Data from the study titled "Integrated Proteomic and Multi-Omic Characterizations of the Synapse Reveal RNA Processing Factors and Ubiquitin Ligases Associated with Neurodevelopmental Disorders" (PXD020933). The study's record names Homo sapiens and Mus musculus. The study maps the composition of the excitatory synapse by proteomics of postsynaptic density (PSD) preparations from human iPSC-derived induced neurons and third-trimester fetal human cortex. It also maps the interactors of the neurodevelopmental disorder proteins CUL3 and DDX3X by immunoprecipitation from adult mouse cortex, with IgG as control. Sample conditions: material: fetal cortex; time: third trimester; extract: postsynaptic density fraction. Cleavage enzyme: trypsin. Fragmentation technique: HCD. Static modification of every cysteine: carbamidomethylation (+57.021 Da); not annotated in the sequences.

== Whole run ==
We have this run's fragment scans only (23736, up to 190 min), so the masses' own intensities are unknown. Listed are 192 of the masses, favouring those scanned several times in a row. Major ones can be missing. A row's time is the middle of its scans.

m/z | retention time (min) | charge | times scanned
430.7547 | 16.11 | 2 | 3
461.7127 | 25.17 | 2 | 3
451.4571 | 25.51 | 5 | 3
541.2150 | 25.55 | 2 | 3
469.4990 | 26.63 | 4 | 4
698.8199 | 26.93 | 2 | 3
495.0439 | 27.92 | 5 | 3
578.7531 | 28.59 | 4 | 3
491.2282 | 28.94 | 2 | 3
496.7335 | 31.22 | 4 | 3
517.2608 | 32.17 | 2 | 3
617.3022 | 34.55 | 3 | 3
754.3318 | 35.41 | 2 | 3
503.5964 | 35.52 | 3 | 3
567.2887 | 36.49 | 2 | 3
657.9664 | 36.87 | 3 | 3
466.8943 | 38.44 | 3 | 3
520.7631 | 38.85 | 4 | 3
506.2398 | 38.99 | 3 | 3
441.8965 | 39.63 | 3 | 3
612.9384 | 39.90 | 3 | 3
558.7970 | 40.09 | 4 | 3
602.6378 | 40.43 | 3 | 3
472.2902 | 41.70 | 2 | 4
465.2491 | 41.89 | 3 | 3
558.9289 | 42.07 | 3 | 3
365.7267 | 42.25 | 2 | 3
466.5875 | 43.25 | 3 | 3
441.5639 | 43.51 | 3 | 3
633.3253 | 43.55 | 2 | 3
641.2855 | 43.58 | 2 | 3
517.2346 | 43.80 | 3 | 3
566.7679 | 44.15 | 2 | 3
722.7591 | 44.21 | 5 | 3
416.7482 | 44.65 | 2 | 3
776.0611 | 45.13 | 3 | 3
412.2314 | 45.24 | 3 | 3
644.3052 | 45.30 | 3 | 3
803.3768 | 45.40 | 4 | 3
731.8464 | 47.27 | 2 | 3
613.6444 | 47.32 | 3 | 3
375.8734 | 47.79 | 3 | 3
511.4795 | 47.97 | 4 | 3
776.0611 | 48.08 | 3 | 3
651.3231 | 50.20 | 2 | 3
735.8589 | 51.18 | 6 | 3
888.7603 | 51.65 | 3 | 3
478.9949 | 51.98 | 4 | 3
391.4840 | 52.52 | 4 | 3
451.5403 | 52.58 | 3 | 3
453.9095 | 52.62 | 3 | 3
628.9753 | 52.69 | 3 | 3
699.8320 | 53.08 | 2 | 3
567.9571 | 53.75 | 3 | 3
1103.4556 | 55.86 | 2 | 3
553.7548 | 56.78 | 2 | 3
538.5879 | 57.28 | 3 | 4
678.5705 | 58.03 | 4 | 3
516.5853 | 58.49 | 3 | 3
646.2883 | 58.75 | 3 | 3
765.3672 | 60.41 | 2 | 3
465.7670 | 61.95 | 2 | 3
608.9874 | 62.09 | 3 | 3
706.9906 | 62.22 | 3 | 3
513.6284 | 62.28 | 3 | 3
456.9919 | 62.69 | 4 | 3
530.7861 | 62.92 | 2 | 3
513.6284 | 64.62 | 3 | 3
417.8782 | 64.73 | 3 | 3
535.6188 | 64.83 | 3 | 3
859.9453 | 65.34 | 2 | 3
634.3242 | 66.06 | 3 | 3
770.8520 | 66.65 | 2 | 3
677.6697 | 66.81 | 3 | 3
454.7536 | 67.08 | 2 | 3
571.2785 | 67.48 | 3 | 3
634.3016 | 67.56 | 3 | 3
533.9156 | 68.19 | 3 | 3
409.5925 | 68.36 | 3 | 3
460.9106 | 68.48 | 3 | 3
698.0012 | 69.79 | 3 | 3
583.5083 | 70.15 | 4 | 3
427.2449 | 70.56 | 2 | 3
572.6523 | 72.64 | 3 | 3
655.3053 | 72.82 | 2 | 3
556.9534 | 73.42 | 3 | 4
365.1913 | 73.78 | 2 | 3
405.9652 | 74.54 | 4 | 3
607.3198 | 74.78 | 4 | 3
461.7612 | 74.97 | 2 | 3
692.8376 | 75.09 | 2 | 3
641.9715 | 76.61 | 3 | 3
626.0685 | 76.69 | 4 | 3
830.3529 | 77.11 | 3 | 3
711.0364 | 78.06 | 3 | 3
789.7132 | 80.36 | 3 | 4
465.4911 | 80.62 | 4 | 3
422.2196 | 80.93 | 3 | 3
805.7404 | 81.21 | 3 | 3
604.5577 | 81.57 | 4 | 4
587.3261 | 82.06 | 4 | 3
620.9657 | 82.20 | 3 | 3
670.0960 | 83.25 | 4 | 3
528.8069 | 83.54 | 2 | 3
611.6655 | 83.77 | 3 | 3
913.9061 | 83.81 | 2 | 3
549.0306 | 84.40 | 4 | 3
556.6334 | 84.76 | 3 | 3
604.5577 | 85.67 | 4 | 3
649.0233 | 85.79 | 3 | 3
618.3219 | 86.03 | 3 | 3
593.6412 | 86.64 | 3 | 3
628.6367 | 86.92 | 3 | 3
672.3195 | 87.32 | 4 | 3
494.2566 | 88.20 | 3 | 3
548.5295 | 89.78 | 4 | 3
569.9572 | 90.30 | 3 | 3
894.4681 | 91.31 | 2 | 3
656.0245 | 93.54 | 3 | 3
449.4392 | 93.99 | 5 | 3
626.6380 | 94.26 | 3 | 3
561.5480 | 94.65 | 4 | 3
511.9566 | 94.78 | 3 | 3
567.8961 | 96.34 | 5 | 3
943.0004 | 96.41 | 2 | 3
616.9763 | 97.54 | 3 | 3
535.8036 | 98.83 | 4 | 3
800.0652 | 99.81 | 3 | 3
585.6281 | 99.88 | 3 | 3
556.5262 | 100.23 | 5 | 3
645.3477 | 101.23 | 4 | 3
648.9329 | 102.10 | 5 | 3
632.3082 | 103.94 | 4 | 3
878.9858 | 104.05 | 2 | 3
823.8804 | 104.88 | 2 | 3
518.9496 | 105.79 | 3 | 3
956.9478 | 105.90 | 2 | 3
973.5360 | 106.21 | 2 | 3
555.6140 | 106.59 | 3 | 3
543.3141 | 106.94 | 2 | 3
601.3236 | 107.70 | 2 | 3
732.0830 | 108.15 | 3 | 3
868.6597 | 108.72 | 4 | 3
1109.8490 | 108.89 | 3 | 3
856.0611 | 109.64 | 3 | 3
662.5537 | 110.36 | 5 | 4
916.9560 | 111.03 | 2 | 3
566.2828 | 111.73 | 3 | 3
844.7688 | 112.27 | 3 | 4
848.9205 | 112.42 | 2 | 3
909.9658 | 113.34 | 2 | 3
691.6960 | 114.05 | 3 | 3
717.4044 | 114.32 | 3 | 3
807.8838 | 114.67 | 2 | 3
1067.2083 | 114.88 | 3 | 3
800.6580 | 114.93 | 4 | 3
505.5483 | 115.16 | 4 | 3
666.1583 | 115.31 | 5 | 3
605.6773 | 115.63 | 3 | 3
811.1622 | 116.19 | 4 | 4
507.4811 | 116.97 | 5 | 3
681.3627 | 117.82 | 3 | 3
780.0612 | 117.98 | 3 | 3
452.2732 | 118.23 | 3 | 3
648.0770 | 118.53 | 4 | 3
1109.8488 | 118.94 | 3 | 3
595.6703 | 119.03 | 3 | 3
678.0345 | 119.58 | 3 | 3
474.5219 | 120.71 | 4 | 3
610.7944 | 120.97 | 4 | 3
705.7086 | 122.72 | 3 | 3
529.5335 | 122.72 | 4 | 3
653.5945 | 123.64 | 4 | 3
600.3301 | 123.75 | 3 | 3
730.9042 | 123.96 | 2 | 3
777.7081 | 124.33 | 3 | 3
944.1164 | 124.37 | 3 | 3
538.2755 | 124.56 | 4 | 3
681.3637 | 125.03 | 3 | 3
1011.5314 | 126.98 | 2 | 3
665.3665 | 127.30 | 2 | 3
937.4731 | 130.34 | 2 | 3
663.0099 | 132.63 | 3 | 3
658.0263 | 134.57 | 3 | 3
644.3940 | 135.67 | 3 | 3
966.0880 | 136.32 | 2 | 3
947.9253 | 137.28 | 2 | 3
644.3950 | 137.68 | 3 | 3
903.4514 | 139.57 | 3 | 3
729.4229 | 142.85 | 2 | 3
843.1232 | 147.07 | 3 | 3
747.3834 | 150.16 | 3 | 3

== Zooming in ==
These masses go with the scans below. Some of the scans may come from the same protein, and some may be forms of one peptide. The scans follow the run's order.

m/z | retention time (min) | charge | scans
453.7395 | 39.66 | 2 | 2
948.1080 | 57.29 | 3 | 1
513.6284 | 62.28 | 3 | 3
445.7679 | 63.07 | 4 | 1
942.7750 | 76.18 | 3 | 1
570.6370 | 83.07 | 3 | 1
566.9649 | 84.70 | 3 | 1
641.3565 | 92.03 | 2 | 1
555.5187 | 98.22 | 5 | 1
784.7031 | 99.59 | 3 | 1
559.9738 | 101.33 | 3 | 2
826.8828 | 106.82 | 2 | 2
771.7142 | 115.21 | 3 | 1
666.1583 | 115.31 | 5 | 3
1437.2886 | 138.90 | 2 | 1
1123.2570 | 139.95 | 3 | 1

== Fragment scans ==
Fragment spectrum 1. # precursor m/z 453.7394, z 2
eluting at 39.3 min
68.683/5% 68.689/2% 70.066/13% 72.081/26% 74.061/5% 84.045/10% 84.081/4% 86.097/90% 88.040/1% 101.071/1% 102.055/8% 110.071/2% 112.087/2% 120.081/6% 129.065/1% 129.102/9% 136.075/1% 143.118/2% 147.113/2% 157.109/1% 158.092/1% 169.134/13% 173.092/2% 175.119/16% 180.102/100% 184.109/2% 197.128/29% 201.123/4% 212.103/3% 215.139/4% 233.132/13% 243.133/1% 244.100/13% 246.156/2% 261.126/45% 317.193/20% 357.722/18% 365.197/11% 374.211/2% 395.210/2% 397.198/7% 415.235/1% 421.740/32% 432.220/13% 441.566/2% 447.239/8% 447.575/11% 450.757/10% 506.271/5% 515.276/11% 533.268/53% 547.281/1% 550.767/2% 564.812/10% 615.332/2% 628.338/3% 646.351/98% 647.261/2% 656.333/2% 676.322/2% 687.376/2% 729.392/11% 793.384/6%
What each peak is: 175.119 [y_1 +R] | 246.156 [y_2 +A] | 317.193 [y_3 +A] | 432.220 [y_4 +D] | 533.268 [y_5 +T] | 646.351 [y_6 +I] | 793.384 [y_7 +M(+15.99)] | 397.198 [y_7(2+)] | 261.126 [b_2 +LM(+15.99)] | 374.211 [b_3 +I] | 157.109 [y_1-18] | 158.092 [y_1-17] | 628.338 [y_6-18] | 729.392 [y_7-64] | 365.197 [y_7-64(2+)] | 197.128 [b_2-64] | 233.132 [a_2] | 421.740 [precursor-64(2+)] | 215.139 [int. IT] | 74.061 [imm T] | 86.097 [imm L/I] | 88.040 [imm D] | 112.087 [imm R-17]
Sequence: LM(+15.99)ITDAAR (99%)

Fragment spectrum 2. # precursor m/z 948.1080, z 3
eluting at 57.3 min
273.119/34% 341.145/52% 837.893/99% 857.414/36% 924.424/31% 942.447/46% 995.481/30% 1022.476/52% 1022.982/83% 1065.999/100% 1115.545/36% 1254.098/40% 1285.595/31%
What each peak is: 924.424 [y_16(2+)] | 1022.476 [y_18(2+) +PV] | 1065.999 [y_19(2+) +S] | 1115.545 [y_20(2+) +V] | 1285.595 [y_23(2+) +PDQ] | 273.119 [b_3 +QGS] | 995.481 [b_10] | 942.447 [precursor-17(3+)] | 341.145 [int. PDQ] | 1022.982 [y_18(2+)+i]
Sequence: QGSPDQVSPVSEM(+15.99)TSTSLYQDKQEGK (60%); or other (40%)

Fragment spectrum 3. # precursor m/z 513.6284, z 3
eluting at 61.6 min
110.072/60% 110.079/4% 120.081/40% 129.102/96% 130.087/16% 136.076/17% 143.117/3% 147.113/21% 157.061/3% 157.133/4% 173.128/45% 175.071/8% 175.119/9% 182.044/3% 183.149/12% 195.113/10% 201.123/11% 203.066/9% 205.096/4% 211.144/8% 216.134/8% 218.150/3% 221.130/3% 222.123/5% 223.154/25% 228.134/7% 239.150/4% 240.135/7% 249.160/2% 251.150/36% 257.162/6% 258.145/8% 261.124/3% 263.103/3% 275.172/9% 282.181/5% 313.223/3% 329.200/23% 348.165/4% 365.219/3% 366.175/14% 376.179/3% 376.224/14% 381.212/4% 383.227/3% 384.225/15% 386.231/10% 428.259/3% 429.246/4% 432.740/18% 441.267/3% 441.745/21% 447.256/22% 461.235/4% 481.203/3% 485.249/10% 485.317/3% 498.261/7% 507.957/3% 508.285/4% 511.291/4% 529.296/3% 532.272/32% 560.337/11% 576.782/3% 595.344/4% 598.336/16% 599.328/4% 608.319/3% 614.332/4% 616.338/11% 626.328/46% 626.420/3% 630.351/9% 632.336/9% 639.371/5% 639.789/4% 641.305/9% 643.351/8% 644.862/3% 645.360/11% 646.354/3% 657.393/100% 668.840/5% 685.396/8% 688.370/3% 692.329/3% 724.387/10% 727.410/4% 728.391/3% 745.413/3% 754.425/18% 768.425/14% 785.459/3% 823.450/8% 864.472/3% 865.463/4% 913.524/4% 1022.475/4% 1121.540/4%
What each peak is: 147.113 [y_1 +K] | 275.172 [y_2 +Q] | 376.224 [y_3 +T] | 447.256 [y_4 +A] | 560.337 [y_5 +L] | 657.393 [y_6 +P] | 329.200 [y_6(2+)] | 785.459 [y_7 +Q] | 644.862 [y_11(2+)] | 251.150 [b_2 +HL] | 366.175 [b_3 +D] | 626.328 [b_5 +FL] | 754.425 [b_6 +K] | 441.745 [b_7(2+) +Q] | 129.102 [y_1-18] | 130.087 [y_1-17] | 257.162 [y_2-18] | 258.145 [y_2-17] | 429.246 [y_4-18] | 768.425 [y_7-17] | 384.225 [y_7-18(2+)] | 348.165 [b_3-18] | 608.319 [b_5-18] | 864.472 [b_7-18] | 865.463 [b_7-17] | 432.740 [b_7-18(2+)] | 688.370 [b_12-17(2+)] | 223.154 [a_2] | 598.336 [a_5] | 507.957 [precursor-17(3+)] | 183.149 [int. PL-28] | 211.144 [int. PL] | 263.103 [int. DF] | 282.181 [int. PLA] | 383.227 [int. PLAT] | 511.291 [int. PLATQ] | 110.072 [imm H] | 120.081 [imm F]
Sequence: HLDFLKQPLATQK (99%)

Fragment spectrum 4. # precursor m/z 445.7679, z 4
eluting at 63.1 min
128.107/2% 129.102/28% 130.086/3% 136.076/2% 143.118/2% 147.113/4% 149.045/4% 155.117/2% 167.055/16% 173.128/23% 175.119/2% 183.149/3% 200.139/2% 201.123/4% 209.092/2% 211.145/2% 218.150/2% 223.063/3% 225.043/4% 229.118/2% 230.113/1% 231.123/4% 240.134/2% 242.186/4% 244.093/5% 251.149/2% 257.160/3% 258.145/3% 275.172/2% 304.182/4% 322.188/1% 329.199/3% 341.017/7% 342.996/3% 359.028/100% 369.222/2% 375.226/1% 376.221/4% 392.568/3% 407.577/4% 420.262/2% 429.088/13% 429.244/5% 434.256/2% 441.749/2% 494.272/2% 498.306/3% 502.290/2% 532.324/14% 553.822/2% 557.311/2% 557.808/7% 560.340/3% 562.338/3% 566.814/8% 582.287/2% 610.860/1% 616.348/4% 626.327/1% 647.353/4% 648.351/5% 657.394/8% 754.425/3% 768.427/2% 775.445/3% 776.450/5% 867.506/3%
Compared with scan 3, this peptide measures about 241.18 Da heavier. The peaks in common include that scan's y_1, y_2, y_3, y_5, y_6 and y_6(2+). Moved by the same mass, divided by the ion's charge: scan 3's b_5 to 867.506 (b_7 here), b_7(2+) to 562.338 (b_9(2+) here).
What each peak is: 147.113 [y_1 +K] | 275.172 [y_2 +Q] | 376.221 [y_3 +T] | 560.340 [y_5 +LA] | 657.394 [y_6 +P] | 329.199 [y_6(2+)] | 242.186 [b_2 +LK] | 304.182 [b_5(2+) +HLD] | 754.425 [b_6 +F] | 867.506 [b_7 +L] | 434.256 [b_7(2+)] | 498.306 [b_8(2+) +K] | 562.338 [b_9(2+) +Q] | 375.226 [b_9(3+)] | 610.860 [b_10(2+) +P] | 407.577 [b_10(3+)] | 129.102 [y_1-18] | 130.086 [y_1-17] | 257.160 [y_2-18] | 258.145 [y_2-17] | 429.244 [y_4-18] | 768.427 [y_7-17] | 553.822 [b_9-17(2+)]
Sequence: LKHLDFLKQPLATQK (99%)

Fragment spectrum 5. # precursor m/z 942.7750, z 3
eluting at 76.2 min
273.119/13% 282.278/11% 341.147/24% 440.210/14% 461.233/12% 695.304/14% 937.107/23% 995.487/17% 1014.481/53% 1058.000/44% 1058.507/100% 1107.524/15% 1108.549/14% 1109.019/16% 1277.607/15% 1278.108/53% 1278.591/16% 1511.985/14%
What each peak is: 461.233 [y_4] | 1108.549 [y_9] | 1014.481 [y_18(2+)] | 1058.000 [y_19(2+) +S] | 1107.524 [y_20(2+) +V] | 1277.607 [y_23(2+) +PDQ] | 273.119 [b_3 +QGS] | 995.487 [b_10] | 695.304 [b_7-17] | 937.107 [precursor-17(3+)] | 341.147 [int. PDQ] | 440.210 [int. PDQV] | 1058.507 [y_19(2+)+i]
Sequence: QGSPDQVSPVSEMTSTSLYQDKQEGK (90%)

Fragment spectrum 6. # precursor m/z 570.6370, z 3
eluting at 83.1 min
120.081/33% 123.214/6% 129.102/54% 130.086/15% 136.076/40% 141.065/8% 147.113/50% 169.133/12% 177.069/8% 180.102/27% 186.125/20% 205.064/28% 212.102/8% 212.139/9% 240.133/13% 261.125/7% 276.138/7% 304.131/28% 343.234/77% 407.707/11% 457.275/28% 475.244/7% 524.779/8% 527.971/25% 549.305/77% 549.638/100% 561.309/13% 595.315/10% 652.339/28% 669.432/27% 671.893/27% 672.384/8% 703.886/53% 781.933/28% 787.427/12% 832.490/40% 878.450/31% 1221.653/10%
What each peak is: 147.113 [y_1 +K] | 343.234 [y_3 +PV] | 457.275 [y_4 +N] | 669.432 [y_6 +VL] | 832.490 [y_7 +Y] | 1221.653 [y_10 +LEM(+15.99)] | 703.886 [y_12(2+) +GK] | 781.933 [y_14(2+) +GV] | 205.064 [b_2 +M(+15.99)G] | 304.131 [b_3 +V] | 129.102 [y_1-18] | 130.086 [y_1-17] | 671.893 [y_12-64(2+)] | 141.065 [b_2-64] | 240.133 [b_3-64] | 177.069 [a_2] | 276.138 [a_3] | 549.305 [precursor-64(3+)] | 186.125 [int. GK] | 212.102 [int. NP] | 136.076 [imm Y] | 549.638 [precursor-64(3+)+i]
Sequence: M(+15.99)GVGKLEM(+15.99)YVLNPVK (99%)

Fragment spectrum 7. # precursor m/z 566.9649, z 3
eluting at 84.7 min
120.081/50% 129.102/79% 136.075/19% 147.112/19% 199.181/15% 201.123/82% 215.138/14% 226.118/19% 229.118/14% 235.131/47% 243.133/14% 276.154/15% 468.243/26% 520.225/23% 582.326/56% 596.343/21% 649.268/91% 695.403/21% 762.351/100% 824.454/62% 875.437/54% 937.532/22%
What each peak is: 147.112 [y_1 +K] | 276.154 [y_2 +E] | 520.225 [y_4 +DE] | 649.268 [y_5 +E] | 762.351 [y_6 +I] | 875.437 [y_7 +L] | 229.118 [b_2 +DI] | 582.326 [b_5 +KPQ] | 695.403 [b_6 +L] | 824.454 [b_7 +E] | 937.532 [b_8 +L] | 129.102 [y_1-18] | 201.123 [a_2] | 215.138 [int. LE-28] | 226.118 [int. PQ] | 243.133 [int. LE] | 468.243 [int. PQLE]
Sequence: DIKPQLELIEDEEK (99%)

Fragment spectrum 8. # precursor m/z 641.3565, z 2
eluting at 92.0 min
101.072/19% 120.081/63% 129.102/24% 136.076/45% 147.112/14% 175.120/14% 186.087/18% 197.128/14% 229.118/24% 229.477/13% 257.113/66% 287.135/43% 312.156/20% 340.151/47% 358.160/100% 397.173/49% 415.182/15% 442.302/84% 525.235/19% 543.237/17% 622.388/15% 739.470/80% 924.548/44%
What each peak is: 147.112 [y_1 +K] | 442.302 [y_4 +PVV] | 739.470 [y_7 +VPT] | 924.548 [y_9 +GQ] | 257.113 [b_2 +(+27.99)-DL] | 358.160 [b_3 +T] | 415.182 [b_4 +G] | 543.237 [b_5 +Q] | 129.102 [y_1-18] | 622.388 [y_6-18] | 340.151 [b_3-18] | 397.173 [b_4-18] | 525.235 [b_5-18] | 229.118 [a_2] | 186.087 [int. GQ] | 197.128 [int. VP] | 287.135 [int. TGQ] | 101.072 [imm Q]
Sequence: (+27.99)-DLTGQVPTPVVK (90%)

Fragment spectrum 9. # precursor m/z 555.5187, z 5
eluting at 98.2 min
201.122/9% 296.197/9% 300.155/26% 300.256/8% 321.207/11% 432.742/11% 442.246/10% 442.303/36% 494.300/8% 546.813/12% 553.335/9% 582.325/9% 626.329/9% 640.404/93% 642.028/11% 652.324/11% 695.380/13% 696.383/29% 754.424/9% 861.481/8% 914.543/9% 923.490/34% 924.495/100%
What each peak is: 442.303 [y_4] | 640.404 [y_6 +PT] | 626.329 [b_5] | 754.424 [b_6 +K] | 546.813 [b_9(2+) +QPL] | 432.742 [b_7-18(2+)] | 296.197 [int. PVV] | 494.300 [int. PTPVV]
Sequence: HLDFLKQPLATQKDLTGQVPTPVVK (90%)

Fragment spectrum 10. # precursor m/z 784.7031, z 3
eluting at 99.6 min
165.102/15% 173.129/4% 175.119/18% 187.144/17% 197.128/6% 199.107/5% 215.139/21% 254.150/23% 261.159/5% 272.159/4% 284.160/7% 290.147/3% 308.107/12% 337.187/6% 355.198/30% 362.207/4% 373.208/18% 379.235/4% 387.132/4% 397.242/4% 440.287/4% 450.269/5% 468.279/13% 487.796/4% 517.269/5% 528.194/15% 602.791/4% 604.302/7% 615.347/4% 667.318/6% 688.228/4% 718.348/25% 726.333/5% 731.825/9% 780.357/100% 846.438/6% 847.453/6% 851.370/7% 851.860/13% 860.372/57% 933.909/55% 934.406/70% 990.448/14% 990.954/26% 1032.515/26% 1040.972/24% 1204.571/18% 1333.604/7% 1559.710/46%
What each peak is: 175.119 [y_1 +R] | 290.147 [y_2 +D] | 517.269 [y_4 +NL] | 604.302 [y_5 +S] | 718.348 [y_6 +N] | 846.438 [y_7 +K] | 1032.515 [y_8 +W] | 1204.571 [y_10 +GD] | 602.791 [y_10(2+)] | 1333.604 [y_11 +E] | 667.318 [y_11(2+)] | 731.825 [y_12(2+) +E] | 1559.710 [y_13 +P] | 780.357 [y_13(2+)] | 860.372 [y_14(2+) +C] | 933.909 [y_15(2+) +F] | 990.448 [y_16(2+) +L] | 1040.972 [y_17(2+) +T] | 272.159 [b_3 +ASL] | 373.208 [b_4 +T] | 851.370 [y_14-18(2+)] | 851.860 [y_14-17(2+)] | 254.150 [b_3-18] | 355.198 [b_4-18] | 468.279 [b_5-18] | 615.347 [b_6-18] | 187.144 [int. LT-28] | 197.128 [int. LT-18] | 215.139 [int. LT] | 261.159 [int. LF] | 308.107 [int. FC] | 362.207 [int. TLF] | 387.132 [int. CPE] | 528.194 [int. PEEGD] | 934.406 [y_15(2+)+i] | 990.954 [y_16(2+)+i]
Sequence: ASLTLFCPEEGDWKNSNLDR (99%)

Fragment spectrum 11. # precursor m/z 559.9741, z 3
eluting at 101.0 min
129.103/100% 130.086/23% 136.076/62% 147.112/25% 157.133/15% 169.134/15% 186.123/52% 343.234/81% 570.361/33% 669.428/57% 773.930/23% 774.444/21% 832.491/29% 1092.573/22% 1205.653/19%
Against scan 6, the neutral mass is about 31.99 Da lighter. The peaks in common include that scan's y_1, y_3, y_6 and y_7.
What each peak is: 147.112 [y_1 +K] | 343.234 [y_3 +PV] | 570.361 [y_5 +LN] | 669.428 [y_6 +V] | 832.491 [y_7 +Y] | 1092.573 [y_9 +EM] | 1205.653 [y_10 +L] | 773.930 [y_14(2+)] | 129.103 [y_1-18] | 130.086 [y_1-17] | 186.123 [int. GK] | 136.076 [imm Y]
Sequence: MGVGKLEMYVLNPVK (99%)

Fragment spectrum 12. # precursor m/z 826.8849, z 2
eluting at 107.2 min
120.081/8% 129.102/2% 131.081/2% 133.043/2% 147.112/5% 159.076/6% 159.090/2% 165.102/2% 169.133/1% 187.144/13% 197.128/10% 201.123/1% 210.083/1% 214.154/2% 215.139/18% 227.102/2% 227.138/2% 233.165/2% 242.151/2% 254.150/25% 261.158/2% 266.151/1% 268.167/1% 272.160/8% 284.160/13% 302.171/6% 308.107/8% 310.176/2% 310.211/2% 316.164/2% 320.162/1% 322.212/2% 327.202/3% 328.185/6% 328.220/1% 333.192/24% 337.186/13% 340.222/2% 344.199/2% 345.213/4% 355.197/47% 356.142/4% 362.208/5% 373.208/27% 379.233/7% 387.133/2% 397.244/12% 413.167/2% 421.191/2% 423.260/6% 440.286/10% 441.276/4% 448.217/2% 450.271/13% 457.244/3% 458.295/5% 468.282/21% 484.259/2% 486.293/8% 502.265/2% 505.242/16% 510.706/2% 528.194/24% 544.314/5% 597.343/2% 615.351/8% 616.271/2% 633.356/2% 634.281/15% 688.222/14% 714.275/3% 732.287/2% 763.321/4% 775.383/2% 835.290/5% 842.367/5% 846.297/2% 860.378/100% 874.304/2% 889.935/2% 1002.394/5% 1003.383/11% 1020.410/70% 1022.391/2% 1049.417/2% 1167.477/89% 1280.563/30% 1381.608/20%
Compared with scan 10, the neutral mass is about 699.33 Da lighter. Shared peaks include scan 10's b_3 and b_4. Shifted by that mass, divided by the ion's charge: that scan's y_8 to 333.192 (y_2 here), y_10 to 505.242 (y_4 here), y_11 to 634.281 (y_5 here), y_13 to 860.378 (y_7 here), y_14(2+) to 510.706 (y_8(2+) here).
What each peak is: 147.112 [y_1 +K] | 333.192 [y_2 +W] | 448.217 [y_3 +D] | 505.242 [y_4 +G] | 634.281 [y_5 +E] | 763.321 [y_6 +E] | 860.378 [y_7 +P] | 1020.410 [y_8 +C] | 510.706 [y_8(2+)] | 1167.477 [y_9 +F] | 1280.563 [y_10 +L] | 1381.608 [y_11 +T] | 159.076 [b_2 +AS] | 272.160 [b_3 +L] | 373.208 [b_4 +T] | 486.293 [b_5 +L] | 633.356 [b_6 +F] | 129.102 [y_1-18] | 316.164 [y_2-17] | 616.271 [y_5-18] | 842.367 [y_7-18] | 1002.394 [y_8-18] | 1003.383 [y_8-17] | 254.150 [b_3-18] | 355.197 [b_4-18] | 468.282 [b_5-18] | 615.351 [b_6-18] | 775.383 [b_7-18] | 131.081 [a_2] | 345.213 [a_4] | 458.295 [a_5] | 187.144 [int. LT-28] | 197.128 [int. LT-18] | 201.123 [int. SL] | 215.139 [int. LT] | 227.102 [int. PE] | 233.165 [int. LF-28] | 261.158 [int. LF] | 284.160 [int. SLT-18] | 302.171 [int. SLT] | 308.107 [int. FC] | 310.211 [int. LTL-18] | 328.220 [int. LTL] | 344.199 [int. TLF-18] | 356.142 [int. PEE] | 362.208 [int. TLF] | 387.133 [int. CPE] | 413.167 [int. PEEG] | 421.191 [int. LFC] | 528.194 [int. PEEGD] | 714.275 [int. PEEGDW] | 120.081 [imm F] | 133.043 [imm C(cam)] | 159.090 [imm W]
Sequence: ASLTLFCPEEGDWK (99%)

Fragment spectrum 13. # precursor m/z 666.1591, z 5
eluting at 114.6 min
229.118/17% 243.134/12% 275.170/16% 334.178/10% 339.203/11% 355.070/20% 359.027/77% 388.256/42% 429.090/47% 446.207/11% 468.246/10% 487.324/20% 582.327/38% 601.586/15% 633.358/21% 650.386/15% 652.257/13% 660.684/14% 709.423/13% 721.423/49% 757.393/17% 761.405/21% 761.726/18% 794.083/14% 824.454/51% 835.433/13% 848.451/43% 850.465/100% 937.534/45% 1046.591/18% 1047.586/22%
Compared with scan 7, this peptide measures about 1627.89 Da heavier. The peaks in common include that scan's b_2, b_5, b_7 and b_8.
What each peak is: 275.170 [y_2 +QK] | 388.256 [y_3 +I] | 487.324 [y_4 +V] | 650.386 [y_5 +Y] | 721.423 [y_6 +A] | 850.465 [y_7 +E] | 1046.591 [y_9 +PV] | 229.118 [b_2 +DI] | 582.327 [b_5 +KPQ] | 824.454 [b_7 +LE] | 937.534 [b_8 +L] | 633.358 [y_5-17] | 339.203 [b_3-18] | 243.134 [int. LE] | 334.178 [int. AYV] | 468.246 [int. PQLE] | 1047.586 [y_9+i]
Sequence: DIKPQLELIEDEEKLKETEPVEAYVIQK (90%)

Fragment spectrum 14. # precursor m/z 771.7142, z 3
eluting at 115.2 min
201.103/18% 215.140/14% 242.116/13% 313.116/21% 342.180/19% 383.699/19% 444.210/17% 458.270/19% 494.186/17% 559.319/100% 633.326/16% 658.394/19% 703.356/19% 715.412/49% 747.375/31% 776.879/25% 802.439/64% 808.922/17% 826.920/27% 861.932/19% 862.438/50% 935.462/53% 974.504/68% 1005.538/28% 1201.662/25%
What each peak is: 633.326 [y_6] | 747.375 [y_7 +N] | 776.879 [y_14(2+)] | 861.932 [y_16(2+) +AV] | 935.462 [y_17(2+) +F] | 444.210 [b_5] | 313.116 [b_4-18]
Sequence: GDSALFAVNGFNM(+15.99)LINGGSERK (60%); or other (40%)

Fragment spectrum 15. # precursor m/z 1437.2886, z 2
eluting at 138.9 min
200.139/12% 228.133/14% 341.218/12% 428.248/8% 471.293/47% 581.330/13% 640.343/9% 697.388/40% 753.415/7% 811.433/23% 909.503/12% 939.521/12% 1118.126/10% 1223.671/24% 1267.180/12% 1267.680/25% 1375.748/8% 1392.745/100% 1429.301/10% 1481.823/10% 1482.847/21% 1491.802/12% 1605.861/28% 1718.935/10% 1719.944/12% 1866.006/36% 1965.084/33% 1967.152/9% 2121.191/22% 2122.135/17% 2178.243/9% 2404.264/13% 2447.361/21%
What each peak is: 471.293 [y_4] | 697.388 [y_6 +PE] | 811.433 [y_7 +N] | 939.521 [y_8 +K] | 1392.745 [y_12] | 1491.802 [y_13 +V] | 1605.861 [y_14 +N] | 1718.935 [y_15 +L] | 1866.006 [y_16 +F] | 1965.084 [y_17 +V] | 2121.191 [y_19 +GV] | 1223.671 [y_22(2+) +PDL] | 1267.180 [y_23(2+) +S] | 228.133 [b_2 +NL] | 341.218 [b_3 +I] | 428.248 [b_4 +S] | 753.415 [b_7 +PDL] | 909.503 [b_9 +GV] | 1481.823 [b_14] | 200.139 [a_2] | 581.330 [int. PDLGVV] | 1267.680 [y_23(2+)+i] | 1719.944 [y_15+i]
Sequence: NLISPDLGVVFLNVPENLKNPEPNIK (99%)

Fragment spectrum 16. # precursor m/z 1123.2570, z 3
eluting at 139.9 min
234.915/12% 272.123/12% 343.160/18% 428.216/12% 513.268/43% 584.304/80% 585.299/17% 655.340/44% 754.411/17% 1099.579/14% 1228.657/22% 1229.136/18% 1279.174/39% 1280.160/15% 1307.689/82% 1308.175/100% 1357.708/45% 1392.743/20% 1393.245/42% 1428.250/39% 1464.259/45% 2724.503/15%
What each peak is: 1099.579 [y_10] | 1228.657 [y_26(2+)] | 1279.174 [y_27(2+) +T] | 1307.689 [y_28(2+) +G] | 1392.743 [y_30(2+) +AV] | 1428.250 [y_31(2+) +A] | 272.123 [b_3 +AAE] | 343.160 [b_4 +A] | 513.268 [b_6 +VA] | 584.304 [b_7 +A] | 655.340 [b_8 +A] | 754.411 [b_9 +V] | 1393.245 [y_30(2+)+i]
Sequence: AAEAVAAAVGTGATTAAVM(+15.99)AAAGIAAIGPAKELEAER (90%)

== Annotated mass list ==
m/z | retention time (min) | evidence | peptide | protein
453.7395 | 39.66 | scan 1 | LM(+15.99)ITDAAR | MAP1B
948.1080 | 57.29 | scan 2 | QGSPDQVSPVSEM(+15.99)TSTSLYQDKQEGK (uncertain) | MAP1B, if the peptide is right
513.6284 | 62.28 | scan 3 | HLDFLKQPLATQK | MAP1B
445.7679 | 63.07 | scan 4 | LKHLDFLKQPLATQK | MAP1B
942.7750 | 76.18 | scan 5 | QGSPDQVSPVSEMTSTSLYQDKQEGK | MAP1B
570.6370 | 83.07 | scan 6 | M(+15.99)GVGKLEM(+15.99)YVLNPVK | MAP1B
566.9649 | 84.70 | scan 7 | DIKPQLELIEDEEK | MAP1B
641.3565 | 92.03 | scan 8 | (+27.99)-DLTGQVPTPVVK | MAP1B
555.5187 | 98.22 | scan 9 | HLDFLKQPLATQKDLTGQVPTPVVK | MAP1B
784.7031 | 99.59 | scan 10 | ASLTLFCPEEGDWKNSNLDR | MAP1B
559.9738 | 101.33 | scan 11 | MGVGKLEMYVLNPVK | MAP1B
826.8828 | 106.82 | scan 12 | ASLTLFCPEEGDWK | MAP1B
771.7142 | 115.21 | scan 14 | GDSALFAVNGFNM(+15.99)LINGGSERK (uncertain) | MAP1B, if the peptide is right
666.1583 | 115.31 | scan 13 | DIKPQLELIEDEEKLKETEPVEAYVIQK | MAP1B
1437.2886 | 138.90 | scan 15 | NLISPDLGVVFLNVPENLKNPEPNIK | MAP1B
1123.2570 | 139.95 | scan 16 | AAEAVAAAVGTGATTAAVM(+15.99)AAAGIAAIGPAKELEAER | MAP1B

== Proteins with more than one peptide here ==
- Scans 1, 3, 4, 5, 6, 7, 8, 9, 10, 11, 12, 13, 15 and 16: 13 peptides of Microtubule-associated protein 1B (MAP1B, P46821). These scans cover residues 126-133, 184-203, 348-373, 415-429, 505-531, 791-827, 853-880 and 1436-1461 of its 2468 residues. Scans 2 and 14 may belong here too.